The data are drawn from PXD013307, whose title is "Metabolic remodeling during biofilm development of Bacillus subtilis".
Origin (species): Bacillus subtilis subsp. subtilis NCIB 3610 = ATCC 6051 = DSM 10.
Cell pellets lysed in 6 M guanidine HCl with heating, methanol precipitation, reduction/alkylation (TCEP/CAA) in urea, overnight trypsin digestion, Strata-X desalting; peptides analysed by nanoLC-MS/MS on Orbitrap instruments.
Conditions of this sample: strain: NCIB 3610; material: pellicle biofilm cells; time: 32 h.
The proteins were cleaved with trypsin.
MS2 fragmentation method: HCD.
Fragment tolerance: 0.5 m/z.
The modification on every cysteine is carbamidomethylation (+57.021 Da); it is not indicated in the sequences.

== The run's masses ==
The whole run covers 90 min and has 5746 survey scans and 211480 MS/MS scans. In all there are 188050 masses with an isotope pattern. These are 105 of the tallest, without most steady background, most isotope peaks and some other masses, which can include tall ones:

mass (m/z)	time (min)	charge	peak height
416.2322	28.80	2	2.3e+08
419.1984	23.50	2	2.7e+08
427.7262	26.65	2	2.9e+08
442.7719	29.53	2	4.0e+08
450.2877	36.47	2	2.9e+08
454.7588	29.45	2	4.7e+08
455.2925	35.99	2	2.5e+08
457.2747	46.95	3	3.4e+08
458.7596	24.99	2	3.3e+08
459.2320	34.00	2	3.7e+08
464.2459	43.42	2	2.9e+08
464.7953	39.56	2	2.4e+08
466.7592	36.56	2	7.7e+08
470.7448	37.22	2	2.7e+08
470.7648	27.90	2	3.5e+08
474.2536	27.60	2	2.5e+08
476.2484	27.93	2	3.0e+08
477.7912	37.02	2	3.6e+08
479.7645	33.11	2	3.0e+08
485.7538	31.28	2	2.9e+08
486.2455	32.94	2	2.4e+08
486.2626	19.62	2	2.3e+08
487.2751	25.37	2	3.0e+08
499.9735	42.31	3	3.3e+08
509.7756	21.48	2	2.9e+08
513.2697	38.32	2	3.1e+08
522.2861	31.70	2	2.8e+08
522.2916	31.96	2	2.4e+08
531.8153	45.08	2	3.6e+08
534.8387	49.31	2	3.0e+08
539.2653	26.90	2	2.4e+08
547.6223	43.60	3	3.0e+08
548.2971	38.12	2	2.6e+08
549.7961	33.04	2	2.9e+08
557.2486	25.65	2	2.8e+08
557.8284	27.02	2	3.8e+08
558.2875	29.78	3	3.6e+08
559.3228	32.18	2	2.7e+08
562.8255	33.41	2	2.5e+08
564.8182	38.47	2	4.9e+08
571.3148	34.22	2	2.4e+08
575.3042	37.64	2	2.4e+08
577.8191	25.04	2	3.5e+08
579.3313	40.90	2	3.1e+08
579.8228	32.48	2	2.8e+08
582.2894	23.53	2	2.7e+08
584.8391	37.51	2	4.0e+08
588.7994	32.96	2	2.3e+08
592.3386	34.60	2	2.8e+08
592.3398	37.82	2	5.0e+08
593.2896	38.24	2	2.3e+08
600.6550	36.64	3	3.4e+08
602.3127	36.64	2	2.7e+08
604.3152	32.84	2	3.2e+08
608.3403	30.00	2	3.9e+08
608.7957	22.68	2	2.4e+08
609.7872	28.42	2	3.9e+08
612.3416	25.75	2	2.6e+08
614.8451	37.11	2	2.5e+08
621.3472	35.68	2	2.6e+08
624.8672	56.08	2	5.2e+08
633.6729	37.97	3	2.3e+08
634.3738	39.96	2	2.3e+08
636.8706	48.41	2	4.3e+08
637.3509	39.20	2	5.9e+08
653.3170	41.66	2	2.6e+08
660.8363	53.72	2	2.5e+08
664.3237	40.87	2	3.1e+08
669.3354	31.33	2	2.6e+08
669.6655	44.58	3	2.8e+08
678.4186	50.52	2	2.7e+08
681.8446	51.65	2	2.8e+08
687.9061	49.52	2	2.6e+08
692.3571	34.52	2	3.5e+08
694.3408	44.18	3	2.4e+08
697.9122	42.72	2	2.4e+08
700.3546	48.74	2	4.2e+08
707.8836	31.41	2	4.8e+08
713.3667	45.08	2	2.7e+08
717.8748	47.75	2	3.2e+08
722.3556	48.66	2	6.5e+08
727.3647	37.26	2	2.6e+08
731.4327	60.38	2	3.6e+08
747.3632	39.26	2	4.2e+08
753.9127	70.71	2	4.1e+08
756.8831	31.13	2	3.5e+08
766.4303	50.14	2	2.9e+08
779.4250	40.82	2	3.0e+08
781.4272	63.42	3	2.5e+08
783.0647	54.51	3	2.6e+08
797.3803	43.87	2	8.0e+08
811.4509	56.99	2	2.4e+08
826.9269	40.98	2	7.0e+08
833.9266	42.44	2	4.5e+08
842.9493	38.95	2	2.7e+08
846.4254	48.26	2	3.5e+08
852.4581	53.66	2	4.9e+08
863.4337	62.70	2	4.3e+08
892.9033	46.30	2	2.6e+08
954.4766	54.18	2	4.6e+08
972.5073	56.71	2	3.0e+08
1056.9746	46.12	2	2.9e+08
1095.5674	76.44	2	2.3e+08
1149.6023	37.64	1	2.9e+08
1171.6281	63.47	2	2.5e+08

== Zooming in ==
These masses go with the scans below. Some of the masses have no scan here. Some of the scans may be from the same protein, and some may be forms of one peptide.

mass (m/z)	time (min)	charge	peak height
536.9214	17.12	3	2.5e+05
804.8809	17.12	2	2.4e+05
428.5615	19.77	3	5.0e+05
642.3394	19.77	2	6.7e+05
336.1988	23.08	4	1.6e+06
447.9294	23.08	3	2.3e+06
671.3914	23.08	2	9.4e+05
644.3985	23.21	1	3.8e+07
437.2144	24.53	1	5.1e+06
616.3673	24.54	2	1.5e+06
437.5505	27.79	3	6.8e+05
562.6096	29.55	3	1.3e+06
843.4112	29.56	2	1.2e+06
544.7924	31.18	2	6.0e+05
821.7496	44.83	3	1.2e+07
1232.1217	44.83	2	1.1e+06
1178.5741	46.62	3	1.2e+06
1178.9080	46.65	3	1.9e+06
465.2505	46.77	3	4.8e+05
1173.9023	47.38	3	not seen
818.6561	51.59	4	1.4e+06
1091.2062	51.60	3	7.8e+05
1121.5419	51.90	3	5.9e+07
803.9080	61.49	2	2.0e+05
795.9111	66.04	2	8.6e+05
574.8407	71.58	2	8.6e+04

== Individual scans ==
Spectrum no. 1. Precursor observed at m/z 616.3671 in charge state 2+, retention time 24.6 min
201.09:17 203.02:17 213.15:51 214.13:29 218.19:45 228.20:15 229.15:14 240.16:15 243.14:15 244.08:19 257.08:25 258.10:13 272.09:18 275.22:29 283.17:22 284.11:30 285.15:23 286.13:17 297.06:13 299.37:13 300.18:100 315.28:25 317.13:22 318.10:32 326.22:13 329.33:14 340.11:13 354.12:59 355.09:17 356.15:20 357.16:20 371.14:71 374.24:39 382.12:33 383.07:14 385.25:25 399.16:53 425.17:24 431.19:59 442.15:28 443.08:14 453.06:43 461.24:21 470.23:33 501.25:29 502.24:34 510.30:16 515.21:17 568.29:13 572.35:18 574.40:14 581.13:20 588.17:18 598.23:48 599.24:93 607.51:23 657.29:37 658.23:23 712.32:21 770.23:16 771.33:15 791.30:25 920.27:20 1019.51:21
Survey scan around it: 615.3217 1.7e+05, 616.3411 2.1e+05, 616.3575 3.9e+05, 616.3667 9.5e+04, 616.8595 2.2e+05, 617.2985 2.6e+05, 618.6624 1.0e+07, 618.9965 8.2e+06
Best hit: none found

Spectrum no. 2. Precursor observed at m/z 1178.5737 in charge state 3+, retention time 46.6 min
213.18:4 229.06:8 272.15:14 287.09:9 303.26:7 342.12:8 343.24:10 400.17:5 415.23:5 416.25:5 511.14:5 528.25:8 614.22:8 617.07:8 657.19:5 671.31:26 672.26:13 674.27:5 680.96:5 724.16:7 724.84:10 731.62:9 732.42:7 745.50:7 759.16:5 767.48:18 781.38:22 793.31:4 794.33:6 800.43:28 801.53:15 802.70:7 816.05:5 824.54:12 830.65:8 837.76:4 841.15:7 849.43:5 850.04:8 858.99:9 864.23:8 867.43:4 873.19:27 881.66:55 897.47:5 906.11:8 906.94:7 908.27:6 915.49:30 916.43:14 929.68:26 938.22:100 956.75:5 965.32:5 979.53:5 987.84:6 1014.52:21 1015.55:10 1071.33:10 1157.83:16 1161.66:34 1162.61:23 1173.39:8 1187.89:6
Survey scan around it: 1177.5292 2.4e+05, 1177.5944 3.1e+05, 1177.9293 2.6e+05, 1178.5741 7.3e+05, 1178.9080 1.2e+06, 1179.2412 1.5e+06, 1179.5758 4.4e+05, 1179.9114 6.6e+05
Best hit: SAIANAEHNYEM[+15.9949]DANNLVISQAFVDEGPTLKR
Posterior probability: 99%
From: Large ribosomal subunit protein uL22 (rplV, P42060)
What each peak is:
b3 272.15
y2 303.26
b4 343.24
b6-NH3 511.14
b6 528.25
b7 657.19
y6 671.31
y6+i 672.26
b12^2 674.27
y12^2 680.96
y13^2 724.84
b14^2 767.48
y14^2 781.38
b8 794.33
y7 800.43
y7+i 801.53
b15^2 824.54
y15^2 830.65
b16^2 881.66
y8-H2O 897.47
y8 915.49
y8+i 916.43
b17^2 938.22
y9 1014.52
y9+i 1015.55
b10 1071.33
y10 1161.66
y10+i 1162.61

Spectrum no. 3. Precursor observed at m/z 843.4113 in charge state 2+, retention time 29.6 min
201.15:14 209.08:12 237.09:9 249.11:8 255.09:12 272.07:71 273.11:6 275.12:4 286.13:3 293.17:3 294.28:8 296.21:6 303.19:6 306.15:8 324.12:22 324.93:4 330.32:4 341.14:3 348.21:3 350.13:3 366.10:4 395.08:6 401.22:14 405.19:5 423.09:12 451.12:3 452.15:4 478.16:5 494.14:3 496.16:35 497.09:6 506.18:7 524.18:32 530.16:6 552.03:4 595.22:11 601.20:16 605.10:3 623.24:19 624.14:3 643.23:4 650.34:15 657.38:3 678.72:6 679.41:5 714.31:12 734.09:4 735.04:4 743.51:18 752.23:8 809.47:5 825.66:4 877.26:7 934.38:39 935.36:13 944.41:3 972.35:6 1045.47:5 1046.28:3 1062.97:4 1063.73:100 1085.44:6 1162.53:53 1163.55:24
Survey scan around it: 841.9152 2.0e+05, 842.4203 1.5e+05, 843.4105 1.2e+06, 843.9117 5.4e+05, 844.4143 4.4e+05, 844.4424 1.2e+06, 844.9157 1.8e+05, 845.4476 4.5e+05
Best hit: TVEGHVEGYIAEEPR
Posterior probability: 99%
From: dITP/XTP pyrophosphatase (ysnA, P94558)
What each peak is:
b2 201.15
y2-NH3 255.09
y2 272.07
y3 401.22
a5 496.16
b5-H2O 506.18
b5 524.18
y4 530.16
a6 595.22
y5 601.20
b6 623.24
b6+i 624.14
y11^2 650.34
y6 714.31
y13^2 743.51
b7 752.23
y8 934.38
y8+i 935.36
a9 944.41
b9 972.35
y9-H2O 1045.47
y9-H2O+i 1046.28
b10 1085.44
y10 1162.53
y10+i 1163.55

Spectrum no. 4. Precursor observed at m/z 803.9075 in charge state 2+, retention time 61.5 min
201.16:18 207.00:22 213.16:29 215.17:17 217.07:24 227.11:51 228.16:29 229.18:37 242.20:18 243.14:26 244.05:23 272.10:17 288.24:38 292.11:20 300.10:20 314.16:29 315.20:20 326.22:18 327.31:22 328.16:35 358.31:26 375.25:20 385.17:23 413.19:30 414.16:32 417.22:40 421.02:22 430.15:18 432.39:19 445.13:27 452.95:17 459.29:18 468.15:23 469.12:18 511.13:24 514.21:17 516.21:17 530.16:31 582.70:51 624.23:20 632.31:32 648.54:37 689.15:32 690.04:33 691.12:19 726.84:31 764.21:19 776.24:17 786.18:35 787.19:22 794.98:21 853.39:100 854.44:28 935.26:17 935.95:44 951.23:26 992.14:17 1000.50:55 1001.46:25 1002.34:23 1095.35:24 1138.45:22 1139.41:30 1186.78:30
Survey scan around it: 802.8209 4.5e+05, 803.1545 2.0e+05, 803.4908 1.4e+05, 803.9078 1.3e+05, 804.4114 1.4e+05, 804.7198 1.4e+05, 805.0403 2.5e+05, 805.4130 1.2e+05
Best hit: SGM[+15.9949]EWFPLLGLANR
Posterior probability: 90%
From: RNA-binding protein YlxQ (rulQ, P32729)
What each peak is:
y2-NH3 272.10
b3 292.11
b4 421.02
y5 530.16
parent-H2O^2 794.98
y8 853.39
y8+i 854.44
y9 1000.50
y9+i 1001.46
y10 1186.78

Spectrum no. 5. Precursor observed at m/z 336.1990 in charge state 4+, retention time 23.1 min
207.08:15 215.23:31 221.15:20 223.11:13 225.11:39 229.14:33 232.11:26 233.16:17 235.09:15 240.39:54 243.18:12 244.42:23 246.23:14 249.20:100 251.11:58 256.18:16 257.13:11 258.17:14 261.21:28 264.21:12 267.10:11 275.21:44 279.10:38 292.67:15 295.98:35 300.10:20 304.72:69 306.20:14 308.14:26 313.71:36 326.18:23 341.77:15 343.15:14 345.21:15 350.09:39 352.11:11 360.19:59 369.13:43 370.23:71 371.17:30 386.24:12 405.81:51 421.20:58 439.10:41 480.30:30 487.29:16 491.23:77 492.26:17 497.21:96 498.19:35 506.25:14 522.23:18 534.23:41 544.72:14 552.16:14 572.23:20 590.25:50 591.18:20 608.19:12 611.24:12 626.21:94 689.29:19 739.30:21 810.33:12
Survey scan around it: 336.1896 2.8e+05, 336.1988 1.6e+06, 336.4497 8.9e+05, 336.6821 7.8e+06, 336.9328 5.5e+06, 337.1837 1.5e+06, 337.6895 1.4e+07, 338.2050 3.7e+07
Best hit: TSHITIVVSEKK
Posterior probability: 99%
From: Large ribosomal subunit protein uL22 (rplV, P42060)
What each peak is:
y4^2 246.23
y2-NH3 258.17
y2 275.21
b3-H2O 308.14
b3 326.18
y6^2 345.21
b4 439.10
y4 491.23
y4+i 492.26
b5-H2O 522.23
b10^2 534.23
y5 590.25
y5+i 591.18
y6 689.29

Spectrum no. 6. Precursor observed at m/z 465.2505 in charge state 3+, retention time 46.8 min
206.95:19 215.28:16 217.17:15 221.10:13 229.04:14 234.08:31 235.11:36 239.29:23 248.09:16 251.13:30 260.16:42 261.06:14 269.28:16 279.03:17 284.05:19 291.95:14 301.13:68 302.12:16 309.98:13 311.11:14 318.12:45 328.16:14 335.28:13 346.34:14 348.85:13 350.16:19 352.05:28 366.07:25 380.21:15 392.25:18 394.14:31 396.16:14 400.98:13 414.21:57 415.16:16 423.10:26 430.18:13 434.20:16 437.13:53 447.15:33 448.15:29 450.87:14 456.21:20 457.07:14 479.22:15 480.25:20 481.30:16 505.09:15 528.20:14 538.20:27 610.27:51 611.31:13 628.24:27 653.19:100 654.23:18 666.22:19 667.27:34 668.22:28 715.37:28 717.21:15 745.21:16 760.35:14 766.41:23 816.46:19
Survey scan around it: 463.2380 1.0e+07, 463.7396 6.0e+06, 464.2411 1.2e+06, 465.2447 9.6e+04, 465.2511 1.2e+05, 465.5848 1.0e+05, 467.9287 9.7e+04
Best hit: YHLLTIDDYLK
Posterior probability: 98%
From: Uncharacterized protein YnaI (ynaI, P94487)
What each peak is:
y2 260.16
b2 301.13
b3-H2O 396.16
b3 414.21
b3+i 415.16
y3 423.10
y7^2 434.20
y4 538.20
b5 628.24
y5 653.19
y5+i 654.23
y6 766.41

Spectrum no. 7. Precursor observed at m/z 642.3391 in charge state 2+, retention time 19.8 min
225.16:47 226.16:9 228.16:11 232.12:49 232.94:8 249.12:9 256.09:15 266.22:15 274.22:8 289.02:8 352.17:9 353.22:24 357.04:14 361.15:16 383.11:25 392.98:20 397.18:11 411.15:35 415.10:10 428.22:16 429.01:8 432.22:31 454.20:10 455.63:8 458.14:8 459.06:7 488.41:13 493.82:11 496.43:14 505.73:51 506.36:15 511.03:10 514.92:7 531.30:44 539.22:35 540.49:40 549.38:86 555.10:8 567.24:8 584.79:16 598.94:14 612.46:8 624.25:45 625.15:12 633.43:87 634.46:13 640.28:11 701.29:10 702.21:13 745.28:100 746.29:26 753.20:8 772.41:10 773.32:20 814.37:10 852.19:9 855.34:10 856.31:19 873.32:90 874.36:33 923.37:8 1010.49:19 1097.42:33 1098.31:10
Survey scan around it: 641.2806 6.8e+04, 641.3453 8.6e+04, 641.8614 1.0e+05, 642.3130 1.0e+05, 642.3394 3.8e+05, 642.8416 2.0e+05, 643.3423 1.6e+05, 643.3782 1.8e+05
Best hit: SVSHQTLVAEGR
Posterior probability: 99%
From: Uncharacterized protein YrzA (yrzA, O32030)
What each peak is:
y2 232.12
b3-H2O 256.09
b3 274.22
y3 361.15
a4 383.11
b4 411.15
y4 432.22
y9^2 505.73
y5 531.30
b5 539.22
y10^2 549.38
y11^2 598.94
parent-H2O^2 633.43
b6 640.28
y7 745.28
y7+i 746.29
b7 753.20
y8 873.32
y8+i 874.36
b9 923.37
y9 1010.49
y10 1097.42
y10+i 1098.31

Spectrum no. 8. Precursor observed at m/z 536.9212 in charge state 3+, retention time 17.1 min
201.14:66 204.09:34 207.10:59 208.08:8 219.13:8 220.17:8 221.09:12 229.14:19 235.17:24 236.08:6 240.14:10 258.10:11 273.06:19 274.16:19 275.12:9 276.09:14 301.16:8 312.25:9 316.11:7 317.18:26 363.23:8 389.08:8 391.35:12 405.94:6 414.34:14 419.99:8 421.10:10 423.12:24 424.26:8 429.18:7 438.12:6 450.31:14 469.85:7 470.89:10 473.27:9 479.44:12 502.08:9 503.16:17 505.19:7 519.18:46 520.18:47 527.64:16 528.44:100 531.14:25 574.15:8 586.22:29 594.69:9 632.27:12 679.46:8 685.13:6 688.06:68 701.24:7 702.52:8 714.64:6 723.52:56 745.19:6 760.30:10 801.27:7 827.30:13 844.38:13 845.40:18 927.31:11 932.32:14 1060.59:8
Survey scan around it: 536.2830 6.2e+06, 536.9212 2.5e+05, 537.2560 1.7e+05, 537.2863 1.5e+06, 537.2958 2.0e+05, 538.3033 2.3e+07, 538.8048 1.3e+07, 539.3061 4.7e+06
Best hit: YAGEQKDDQANIEK
Posterior probability: 99%
From: dITP/XTP pyrophosphatase (ysnA, P94558)
What each peak is:
a2 207.10
b2 235.17
y2-H2O 258.10
y2 276.09
y3 389.08
b4 421.10
y4 503.16
y5 574.15
y10^2 594.69
y12^2 688.06
y6 702.52
y13^2 723.52
y8 932.32
y9 1060.59

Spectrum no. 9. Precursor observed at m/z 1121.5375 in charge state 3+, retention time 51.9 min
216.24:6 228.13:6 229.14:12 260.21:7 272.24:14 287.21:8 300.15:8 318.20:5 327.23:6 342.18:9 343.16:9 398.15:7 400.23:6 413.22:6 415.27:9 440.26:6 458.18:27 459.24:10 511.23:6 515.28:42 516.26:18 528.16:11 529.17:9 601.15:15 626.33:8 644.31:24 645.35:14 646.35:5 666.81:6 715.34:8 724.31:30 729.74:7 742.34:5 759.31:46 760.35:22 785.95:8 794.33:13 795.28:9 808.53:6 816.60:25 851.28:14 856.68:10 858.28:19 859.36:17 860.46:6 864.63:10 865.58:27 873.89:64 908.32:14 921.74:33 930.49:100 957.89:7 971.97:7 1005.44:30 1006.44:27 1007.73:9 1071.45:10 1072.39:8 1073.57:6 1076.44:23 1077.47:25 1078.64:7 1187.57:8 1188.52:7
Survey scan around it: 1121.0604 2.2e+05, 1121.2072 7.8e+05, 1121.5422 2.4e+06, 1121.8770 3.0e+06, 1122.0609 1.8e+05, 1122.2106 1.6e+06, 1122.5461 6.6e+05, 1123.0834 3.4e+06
Best hit: SAIAN[+0.9840]AEHNYEMDANNLVISQAFVDEGPTLK
Posterior probability: 30%
Competing matches: SAIANAEHN[+0.9840]YEMDANNLVISQAFVDEGPTLK (confidence 25%); SAIANAEHNYEMDAN[+0.9840]NLVISQAFVDEGPTLK (confidence 10%); SAIANAEHNYEMDANN[+0.9840]LVISQAFVDEGPTLK (confidence 10%); anything else (confidence 25%)
The site of the modification is ambiguous.
From: Large ribosomal subunit protein uL22 (rplV, P42060), if the peptide is right
What each peak is, assuming the first:
y2 260.21
b8^2 398.15
y4 or b5 458.18
b6-H2O 511.23
y5 515.28
y5+i 516.26
b11^2 601.15
y6-H2O 626.33
y6 644.31
b12^2 666.81
b13^2 724.31
y7-NH3 742.34
y7 759.31
y7+i 760.35
y8 858.28
b16^2 873.89
b17-H2O^2 or b17-NH3^2 921.74
b17^2 930.49
y9 1005.44
y27^3 or y19-NH3^2 1007.73
b20-NH3^2 or b20-H2O^2 1071.45
y10 1076.44
y11-NH3 1187.57
y11-NH3+i 1188.52

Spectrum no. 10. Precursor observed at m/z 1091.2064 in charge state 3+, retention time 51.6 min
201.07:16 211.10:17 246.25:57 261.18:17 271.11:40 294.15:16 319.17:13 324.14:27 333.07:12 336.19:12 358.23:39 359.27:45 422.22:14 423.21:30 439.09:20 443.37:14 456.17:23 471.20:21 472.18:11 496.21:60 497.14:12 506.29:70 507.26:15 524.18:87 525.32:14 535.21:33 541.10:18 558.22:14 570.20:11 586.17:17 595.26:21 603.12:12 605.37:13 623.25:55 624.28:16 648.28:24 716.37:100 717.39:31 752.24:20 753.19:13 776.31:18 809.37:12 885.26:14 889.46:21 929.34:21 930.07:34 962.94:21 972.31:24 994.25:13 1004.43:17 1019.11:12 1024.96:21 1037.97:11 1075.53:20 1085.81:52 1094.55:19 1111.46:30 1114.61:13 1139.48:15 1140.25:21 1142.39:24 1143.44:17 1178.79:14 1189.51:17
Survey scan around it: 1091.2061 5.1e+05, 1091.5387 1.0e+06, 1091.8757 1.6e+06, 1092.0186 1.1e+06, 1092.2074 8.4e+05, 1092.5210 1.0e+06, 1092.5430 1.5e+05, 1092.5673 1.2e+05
Against scan 3, this peptide measures about 1585.79 Da heavier. The peaks in common include that scan's b2, b5, b6, b7 and b9.
Best hit: TVEGHVEGYIAEEPRGEYGFGYDPIFIVK
Posterior probability: 99%
From: dITP/XTP pyrophosphatase (ysnA, P94558)
What each peak is:
b2 201.07
y2 246.25
y3 359.27
y4 506.29
y4+i 507.26
b5 524.18
b5+i 525.32
b6 623.25
b6+i 624.28
y6 716.37
y6+i 717.39
b7 752.24
b7+i 753.19
b8 809.37
b24^3 885.26
y16^2 929.34
b9 972.31
y17^2 or y8 994.25
b19^2 1037.97
b20^2 1111.46
b21^2 1139.48

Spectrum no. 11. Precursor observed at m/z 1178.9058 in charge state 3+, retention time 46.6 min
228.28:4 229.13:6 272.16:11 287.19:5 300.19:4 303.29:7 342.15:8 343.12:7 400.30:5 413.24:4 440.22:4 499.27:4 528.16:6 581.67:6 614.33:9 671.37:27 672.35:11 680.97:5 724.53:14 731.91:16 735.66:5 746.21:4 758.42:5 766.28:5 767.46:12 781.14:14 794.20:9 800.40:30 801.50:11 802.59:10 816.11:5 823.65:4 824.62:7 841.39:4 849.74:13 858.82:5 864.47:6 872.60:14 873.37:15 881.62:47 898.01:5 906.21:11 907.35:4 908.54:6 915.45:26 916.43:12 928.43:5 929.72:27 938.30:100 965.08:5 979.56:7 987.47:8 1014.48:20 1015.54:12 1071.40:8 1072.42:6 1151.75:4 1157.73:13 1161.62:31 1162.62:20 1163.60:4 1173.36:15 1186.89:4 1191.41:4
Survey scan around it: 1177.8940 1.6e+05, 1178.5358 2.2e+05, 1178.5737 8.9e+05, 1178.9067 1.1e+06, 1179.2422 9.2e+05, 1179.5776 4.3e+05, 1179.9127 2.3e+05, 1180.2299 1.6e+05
Best hit: SAIANAEHNYEM[+15.9949]DANNLVISQAFVDEGPTLKR at M+1
Posterior probability: 85%
Competing matches: anything else (confidence 15%)
From: Large ribosomal subunit protein uL22 (rplV, P42060)
What each peak is:
b3 272.16
y2 303.29
b5-NH3 440.22
y4-H2O 499.27
b6 528.16
y5 614.33
y6 671.37
y6+i 672.35
y12^2 680.97
y13^2 724.53
b13^2 731.91
b14^2 767.46
y14^2 781.14
b8 794.20
y7 800.40
y7+i 801.50
b16^2 881.62
y8 915.45
y8+i 916.43
b17^2 938.30
b18^2 987.47
y9 1014.48
y9+i 1015.54
b10 1071.40
b10+i 1072.42
y10 1161.62
y10+i 1162.62

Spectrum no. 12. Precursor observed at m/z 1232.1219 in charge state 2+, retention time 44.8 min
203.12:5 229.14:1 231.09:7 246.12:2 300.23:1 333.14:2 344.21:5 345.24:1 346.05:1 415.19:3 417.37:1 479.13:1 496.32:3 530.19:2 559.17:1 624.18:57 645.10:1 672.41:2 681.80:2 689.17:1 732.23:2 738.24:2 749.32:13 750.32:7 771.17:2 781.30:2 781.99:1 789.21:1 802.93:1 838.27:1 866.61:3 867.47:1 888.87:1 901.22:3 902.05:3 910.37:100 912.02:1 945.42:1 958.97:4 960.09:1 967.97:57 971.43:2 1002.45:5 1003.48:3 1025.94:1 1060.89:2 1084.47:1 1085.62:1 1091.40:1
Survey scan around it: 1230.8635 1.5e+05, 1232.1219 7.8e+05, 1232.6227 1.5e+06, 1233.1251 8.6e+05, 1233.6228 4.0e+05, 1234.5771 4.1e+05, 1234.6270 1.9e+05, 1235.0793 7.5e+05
Best hit: MVIADDSGLSIDNLGGRPGVYSAR
Posterior probability: 99%
From: dITP/XTP pyrophosphatase (ysnA, P94558)
What each peak is:
a2 203.12
b2 231.09
y2 246.12
y3 333.14
b3 344.21
b4 415.19
y4 496.32
y12^2 624.18
y13-H2O^2 672.41
y7 749.32
y7+i 750.32
y15^2 781.30
y17^2 866.61
y18^2 910.37
y19^2 967.97
y10-NH3 1002.45
y10-NH3+i 1003.48

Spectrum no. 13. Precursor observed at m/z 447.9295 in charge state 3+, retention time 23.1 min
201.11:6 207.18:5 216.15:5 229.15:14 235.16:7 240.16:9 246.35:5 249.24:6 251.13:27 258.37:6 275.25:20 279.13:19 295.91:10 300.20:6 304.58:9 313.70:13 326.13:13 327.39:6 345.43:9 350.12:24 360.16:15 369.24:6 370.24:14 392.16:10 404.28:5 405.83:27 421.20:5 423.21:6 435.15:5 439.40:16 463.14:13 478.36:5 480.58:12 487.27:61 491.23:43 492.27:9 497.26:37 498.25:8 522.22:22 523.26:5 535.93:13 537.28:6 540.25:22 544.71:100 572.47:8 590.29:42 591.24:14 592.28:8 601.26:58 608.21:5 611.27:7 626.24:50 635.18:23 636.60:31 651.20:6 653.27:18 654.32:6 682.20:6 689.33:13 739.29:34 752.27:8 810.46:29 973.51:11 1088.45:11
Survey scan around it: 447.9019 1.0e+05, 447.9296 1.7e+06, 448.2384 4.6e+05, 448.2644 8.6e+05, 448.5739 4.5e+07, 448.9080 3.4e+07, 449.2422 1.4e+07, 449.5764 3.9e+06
Same neutral mass as scan 5, at another charge and at about the same time. Shared peaks include that scan's b3, y2, y4, y4^2, y5, y6 and y6^2.
Best hit: TSHITIVVSEKK
Posterior probability: 99%
From: Large ribosomal subunit protein uL22 (rplV, P42060)
What each peak is:
y4^2 246.35
y2 275.25
y5^2 or y8-H2O^3 295.91
b3 326.13
b6^2 327.39
y6^2 345.43
y3 404.28
b4-H2O 421.20
y4 491.23
y4+i 492.27
b5-H2O 522.22
b5-H2O+i 523.26
b5 540.25
y5 590.29
y5+i 591.24
b6 653.27
b6+i 654.32
y6 689.33
b7 752.27

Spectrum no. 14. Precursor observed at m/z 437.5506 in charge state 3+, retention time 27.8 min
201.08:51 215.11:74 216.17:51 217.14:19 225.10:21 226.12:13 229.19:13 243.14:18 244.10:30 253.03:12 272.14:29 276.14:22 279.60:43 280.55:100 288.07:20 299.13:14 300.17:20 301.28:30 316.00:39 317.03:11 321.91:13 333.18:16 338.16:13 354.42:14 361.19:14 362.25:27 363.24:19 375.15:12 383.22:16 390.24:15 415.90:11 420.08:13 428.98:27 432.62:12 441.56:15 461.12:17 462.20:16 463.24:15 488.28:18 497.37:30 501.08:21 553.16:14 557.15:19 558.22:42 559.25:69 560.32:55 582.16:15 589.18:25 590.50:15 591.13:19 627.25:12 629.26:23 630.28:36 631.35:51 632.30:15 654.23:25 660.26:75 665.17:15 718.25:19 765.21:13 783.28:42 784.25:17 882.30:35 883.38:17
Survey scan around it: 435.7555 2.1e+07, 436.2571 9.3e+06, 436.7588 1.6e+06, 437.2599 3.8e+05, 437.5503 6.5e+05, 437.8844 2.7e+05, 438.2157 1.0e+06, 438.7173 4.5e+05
Best hit: IWEVETDHGPK
Posterior probability: 99%
From: Spore coat protein S (cotS, P46914)
What each peak is:
y2 244.10
a2 272.14
b2 300.17
y3 301.28
y8^2 441.56
y5 553.16
y6 654.23
y7 783.28
y7+i 784.25
y8 882.30
y8+i 883.38

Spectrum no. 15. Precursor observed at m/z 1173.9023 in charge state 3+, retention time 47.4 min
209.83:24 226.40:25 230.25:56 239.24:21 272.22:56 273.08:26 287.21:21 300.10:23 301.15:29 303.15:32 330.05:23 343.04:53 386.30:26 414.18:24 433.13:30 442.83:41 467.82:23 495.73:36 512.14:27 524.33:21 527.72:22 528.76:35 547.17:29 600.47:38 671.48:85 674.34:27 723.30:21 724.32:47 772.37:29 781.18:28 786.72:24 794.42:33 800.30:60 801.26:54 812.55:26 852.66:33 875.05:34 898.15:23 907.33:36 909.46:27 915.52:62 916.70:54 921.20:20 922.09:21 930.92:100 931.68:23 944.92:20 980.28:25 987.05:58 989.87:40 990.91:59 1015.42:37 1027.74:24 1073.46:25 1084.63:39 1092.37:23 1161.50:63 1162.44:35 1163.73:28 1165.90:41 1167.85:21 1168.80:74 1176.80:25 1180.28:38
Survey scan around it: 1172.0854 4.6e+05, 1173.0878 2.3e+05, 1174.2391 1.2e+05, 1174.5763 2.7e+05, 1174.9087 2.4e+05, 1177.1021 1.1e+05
Best hit: SAIANAEHNYEM[+15.9949]DANNLVVSQAFVDEGPTLKR
Posterior probability: 90%
From: a variant or close relative of Large ribosomal subunit protein uL22 (rplV, P42060)
What each peak is:
b3 272.22
y2 303.15
b4 343.04
y6 671.48
b12^2 674.34
b8 794.42
y7 800.30
y8 915.52
y10 1161.50
y10+i 1162.44
b22^2 1180.28

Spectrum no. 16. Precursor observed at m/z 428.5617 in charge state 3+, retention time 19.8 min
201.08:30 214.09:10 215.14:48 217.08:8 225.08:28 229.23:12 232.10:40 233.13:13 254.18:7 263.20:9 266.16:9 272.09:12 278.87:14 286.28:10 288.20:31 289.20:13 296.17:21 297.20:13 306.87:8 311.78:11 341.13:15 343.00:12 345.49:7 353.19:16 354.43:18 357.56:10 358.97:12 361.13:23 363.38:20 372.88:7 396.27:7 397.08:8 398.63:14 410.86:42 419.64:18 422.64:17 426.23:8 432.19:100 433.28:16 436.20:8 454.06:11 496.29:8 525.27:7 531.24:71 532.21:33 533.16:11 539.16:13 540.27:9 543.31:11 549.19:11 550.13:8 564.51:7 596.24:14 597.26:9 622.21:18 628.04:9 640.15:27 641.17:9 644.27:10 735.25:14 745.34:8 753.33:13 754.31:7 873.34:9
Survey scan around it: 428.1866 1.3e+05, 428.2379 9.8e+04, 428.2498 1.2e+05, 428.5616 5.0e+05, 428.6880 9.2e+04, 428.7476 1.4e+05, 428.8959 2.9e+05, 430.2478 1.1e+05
The same neutral mass as scan 7, in a different charge state and at about the same time. Recurring here: that scan's b5, b7, y2, y3, y4, y5, y7 and y10^2.
Best hit: SVSHQTLVAEGR
Posterior probability: 99%
From: Uncharacterized protein YrzA (yrzA, O32030)
What each peak is:
y2-H2O 214.09
y4^2 217.08
y2 232.10
y5^2 266.16
b6-H2O^2 311.78
y3 361.13
parent-H2O^3 422.64
y4 432.19
y4+i 433.28
y5 531.24
y5+i 532.21
b5 539.16
y10^2 549.19
b6-H2O 622.21
y6 644.27
y7 745.34
b7 753.33
b7+i 754.31

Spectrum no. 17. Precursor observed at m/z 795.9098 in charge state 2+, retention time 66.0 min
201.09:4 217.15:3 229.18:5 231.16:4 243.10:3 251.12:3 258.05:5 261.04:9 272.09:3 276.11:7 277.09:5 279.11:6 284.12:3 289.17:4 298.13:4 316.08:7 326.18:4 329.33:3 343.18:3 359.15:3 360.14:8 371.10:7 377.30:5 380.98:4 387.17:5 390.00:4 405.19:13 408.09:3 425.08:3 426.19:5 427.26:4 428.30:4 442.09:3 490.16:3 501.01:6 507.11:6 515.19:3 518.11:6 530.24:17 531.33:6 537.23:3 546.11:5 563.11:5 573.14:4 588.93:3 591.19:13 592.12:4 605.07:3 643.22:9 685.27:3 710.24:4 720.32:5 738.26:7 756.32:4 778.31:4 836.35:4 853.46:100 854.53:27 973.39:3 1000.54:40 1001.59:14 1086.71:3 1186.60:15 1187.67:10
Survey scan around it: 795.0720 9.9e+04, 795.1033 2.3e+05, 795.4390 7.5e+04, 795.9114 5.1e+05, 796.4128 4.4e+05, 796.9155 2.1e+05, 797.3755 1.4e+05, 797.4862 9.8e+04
Against scan 4, the neutral mass is about 16.00 Da lighter. Recurring here: scan 4's y5, y8, y9 and y10. Moved by the same mass: scan 4's b3 to 276.11, b4 to 405.19.
Best hit: SGMEWFPLLGLANR
Posterior probability: 99%
From: RNA-binding protein YlxQ (rulQ, P32729)
What each peak is:
b3-H2O 258.05
y2-NH3 272.09
b3 276.11
y2 289.17
y3-NH3 343.18
y3 360.14
b4-H2O 387.17
b4 405.19
y5 530.24
y5+i 531.33
a5 563.11
b5-H2O 573.14
b5 591.19
b5+i 592.12
y6 643.22
a6 710.24
b6-H2O 720.32
b6 738.26
y8 853.46
y8+i 854.53
y9 1000.54
y9+i 1001.59
y10 1186.60
y10+i 1187.67

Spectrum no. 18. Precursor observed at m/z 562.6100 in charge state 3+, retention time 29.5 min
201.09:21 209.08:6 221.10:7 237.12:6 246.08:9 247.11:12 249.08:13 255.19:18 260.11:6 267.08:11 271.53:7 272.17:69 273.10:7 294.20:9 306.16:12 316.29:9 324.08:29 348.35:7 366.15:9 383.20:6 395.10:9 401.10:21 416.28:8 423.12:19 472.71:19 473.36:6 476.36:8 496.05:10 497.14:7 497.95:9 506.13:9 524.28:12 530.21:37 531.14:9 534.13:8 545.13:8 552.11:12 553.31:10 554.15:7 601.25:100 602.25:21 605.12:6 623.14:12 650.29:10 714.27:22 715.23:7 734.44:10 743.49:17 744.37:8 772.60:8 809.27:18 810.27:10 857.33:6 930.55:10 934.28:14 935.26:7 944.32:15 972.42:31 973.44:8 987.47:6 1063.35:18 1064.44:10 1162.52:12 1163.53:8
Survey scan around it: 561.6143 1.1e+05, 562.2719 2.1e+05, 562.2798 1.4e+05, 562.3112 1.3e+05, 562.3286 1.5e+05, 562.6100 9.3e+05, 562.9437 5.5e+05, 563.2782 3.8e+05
Same neutral mass as scan 3, in a different charge state and at about the same time. The peaks in common include scan 3's y3, y4, y5, y6, y8, y10, y11^2 and y13^2.
Best hit: TVEGHVEGYIAEEPR
Posterior probability: 99%
From: dITP/XTP pyrophosphatase (ysnA, P94558)
What each peak is:
b2 201.09
y2-NH3 255.19
y2 272.17
y3-H2O 383.20
y3 401.10
y13^3 or a5 496.05
b5-H2O 506.13
b5 524.28
y4 530.21
y4+i 531.14
b10-H2O^2 534.13
y5 601.25
y5+i 602.25
b6-H2O 605.12
b6 623.14
y11^2 650.29
y6 714.27
y6+i 715.23
y13-H2O^2 or b7-H2O 734.44
y13^2 743.49
b8 809.27
b8+i 810.27
y8 934.28
y8+i 935.26
b9 972.42
b9+i 973.44
y9 1063.35
y9+i 1064.44
y10 1162.52
y10+i 1163.53

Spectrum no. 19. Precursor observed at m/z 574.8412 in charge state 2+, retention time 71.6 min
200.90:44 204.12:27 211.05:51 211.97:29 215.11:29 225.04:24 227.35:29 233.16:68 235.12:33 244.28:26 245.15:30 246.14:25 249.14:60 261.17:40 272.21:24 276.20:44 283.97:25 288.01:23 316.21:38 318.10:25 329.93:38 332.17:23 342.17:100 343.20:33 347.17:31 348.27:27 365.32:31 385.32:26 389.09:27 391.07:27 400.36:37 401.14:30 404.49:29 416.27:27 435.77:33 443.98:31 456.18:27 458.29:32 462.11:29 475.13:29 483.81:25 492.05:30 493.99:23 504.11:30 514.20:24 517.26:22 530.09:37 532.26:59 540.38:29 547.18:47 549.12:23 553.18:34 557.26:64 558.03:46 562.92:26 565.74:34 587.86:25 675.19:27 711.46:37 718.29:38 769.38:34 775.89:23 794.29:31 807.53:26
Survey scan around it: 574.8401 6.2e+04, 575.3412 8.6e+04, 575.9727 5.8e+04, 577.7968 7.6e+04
Best hit: LFSAIFQPLL
Posterior probability: 90%
From: Putative zinc metalloprotease YwhC (ywhC, P70995)
What each peak is:
a2 233.16
y2 245.15
b2 261.17
y3 342.17
a4 391.07
b5-H2O 514.20
b5 532.26
parent-H2O^2 565.74
b7 807.53

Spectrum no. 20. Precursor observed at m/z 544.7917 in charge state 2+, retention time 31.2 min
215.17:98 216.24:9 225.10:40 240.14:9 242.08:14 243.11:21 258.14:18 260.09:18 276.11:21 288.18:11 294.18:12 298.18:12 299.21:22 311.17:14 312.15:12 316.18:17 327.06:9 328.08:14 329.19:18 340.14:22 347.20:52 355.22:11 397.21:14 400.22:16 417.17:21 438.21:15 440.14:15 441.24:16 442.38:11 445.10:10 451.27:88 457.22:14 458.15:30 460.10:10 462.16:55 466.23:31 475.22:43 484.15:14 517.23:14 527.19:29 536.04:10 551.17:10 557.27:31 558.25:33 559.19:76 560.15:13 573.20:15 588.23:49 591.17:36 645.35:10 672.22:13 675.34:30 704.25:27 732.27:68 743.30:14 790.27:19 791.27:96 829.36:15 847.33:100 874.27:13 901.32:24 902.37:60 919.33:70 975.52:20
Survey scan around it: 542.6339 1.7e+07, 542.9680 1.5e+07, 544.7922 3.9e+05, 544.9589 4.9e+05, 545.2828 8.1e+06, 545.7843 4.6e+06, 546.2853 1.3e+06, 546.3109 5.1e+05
Best hit: LTMAIPNNSK
Posterior probability: 99%
From: Sensor histidine kinase DesK (desK, O34757)
What each peak is:
b2 215.17
b3-H2O 328.08
b4 417.17
y4-NH3 445.10
y4 462.16
parent-H2O^2 536.04
y5 559.19
y5+i 560.15
y6 672.22
y7 743.30
y8 874.27
y9 975.52

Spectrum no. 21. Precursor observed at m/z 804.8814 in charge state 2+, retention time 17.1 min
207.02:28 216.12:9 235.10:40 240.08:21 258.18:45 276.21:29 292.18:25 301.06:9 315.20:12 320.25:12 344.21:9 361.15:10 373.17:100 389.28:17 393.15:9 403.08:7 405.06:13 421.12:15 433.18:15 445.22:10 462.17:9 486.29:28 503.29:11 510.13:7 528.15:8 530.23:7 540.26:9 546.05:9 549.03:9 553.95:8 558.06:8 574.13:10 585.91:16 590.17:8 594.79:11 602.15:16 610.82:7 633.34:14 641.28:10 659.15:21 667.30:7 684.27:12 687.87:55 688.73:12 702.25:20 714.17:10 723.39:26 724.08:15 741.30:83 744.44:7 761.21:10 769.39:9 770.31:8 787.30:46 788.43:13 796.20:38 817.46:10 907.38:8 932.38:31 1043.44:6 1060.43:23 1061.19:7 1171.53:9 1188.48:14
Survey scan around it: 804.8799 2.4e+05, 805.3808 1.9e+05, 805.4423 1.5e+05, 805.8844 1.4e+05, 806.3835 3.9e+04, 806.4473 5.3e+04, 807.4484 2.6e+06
The same neutral mass as scan 8, at another charge and at about the same time. The peaks in common include that scan's y3, y4, y5, y6, y8, y9, y10^2 and y12^2.
Best hit: YAGEQKDDQANIEK
Posterior probability: 99%
From: dITP/XTP pyrophosphatase (ysnA, P94558)
What each peak is:
a2 207.02
b2 235.10
y2-H2O 258.18
y2 276.21
b3 292.18
y3 389.28
a4 393.15
b4-H2O 403.08
b4 421.12
y4-NH3 486.29
y4 503.29
b5 549.03
b10^2 553.95
y5 574.13
y10^2 594.79
b11^2 610.82
b6-H2O or y11^2 659.15
b12^2 667.30
y6-H2O 684.27
y12^2 687.87
y6 702.25
parent-H2O^2 796.20
y7 817.46
b8 907.38
y8 932.38
y9-NH3 1043.44
y9 1060.43
y10-NH3 1171.53
y10 1188.48

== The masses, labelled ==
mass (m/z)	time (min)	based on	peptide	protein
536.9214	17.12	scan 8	YAGEQKDDQANIEK	ysnA
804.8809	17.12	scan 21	YAGEQKDDQANIEK	ysnA
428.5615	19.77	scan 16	SVSHQTLVAEGR	yrzA
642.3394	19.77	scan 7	SVSHQTLVAEGR	yrzA
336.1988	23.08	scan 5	TSHITIVVSEKK	rplV
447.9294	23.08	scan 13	TSHITIVVSEKK	rplV
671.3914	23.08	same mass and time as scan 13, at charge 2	TSHITIVVSEKK	rplV
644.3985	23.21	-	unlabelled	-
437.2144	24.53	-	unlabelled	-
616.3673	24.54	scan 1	unlabelled	-
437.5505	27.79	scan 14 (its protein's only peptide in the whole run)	IWEVETDHGPK	cotS (rests on one peptide)
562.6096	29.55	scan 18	TVEGHVEGYIAEEPR	ysnA
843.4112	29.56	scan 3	TVEGHVEGYIAEEPR	ysnA
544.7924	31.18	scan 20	LTMAIPNNSK	desK
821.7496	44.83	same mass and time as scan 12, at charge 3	MVIADDSGLSIDNLGGRPGVYSAR	ysnA
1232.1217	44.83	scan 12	MVIADDSGLSIDNLGGRPGVYSAR	ysnA
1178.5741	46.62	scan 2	SAIANAEHNYEM[+15.9949]DANNLVISQAFVDEGPTLKR	rplV
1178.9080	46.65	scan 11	SAIANAEHNYEM[+15.9949]DANNLVISQAFVDEGPTLKR at M+1	rplV
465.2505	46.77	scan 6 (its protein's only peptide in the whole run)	YHLLTIDDYLK	ynaI (rests on one peptide)
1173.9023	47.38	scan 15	SAIANAEHNYEM[+15.9949]DANNLVVSQAFVDEGPTLKR	a variant or close relative of rplV
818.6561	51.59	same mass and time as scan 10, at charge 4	TVEGHVEGYIAEEPRGEYGFGYDPIFIVK	ysnA
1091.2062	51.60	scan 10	TVEGHVEGYIAEEPRGEYGFGYDPIFIVK	ysnA
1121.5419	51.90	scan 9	SAIAN[+0.9840]AEHNYEMDANNLVISQAFVDEGPTLK (only a guess)	rplV, if the peptide is right
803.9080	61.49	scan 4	SGM[+15.9949]EWFPLLGLANR	rulQ
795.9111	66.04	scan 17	SGMEWFPLLGLANR	rulQ
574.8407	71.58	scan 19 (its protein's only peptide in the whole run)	LFSAIFQPLL	ywhC (rests on one peptide)

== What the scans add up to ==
- Scans 2, 5, 11, 13 and 15: 3 peptides of Large ribosomal subunit protein uL22 (rplV, P42060) or of its close relatives. Scan 9 may belong here too.
- Scans 3, 8, 10, 12, 18 and 21: 4 peptides of dITP/XTP pyrophosphatase (ysnA, P94558). These scans cover residues 68-105 and 137-165 of its 198 residues.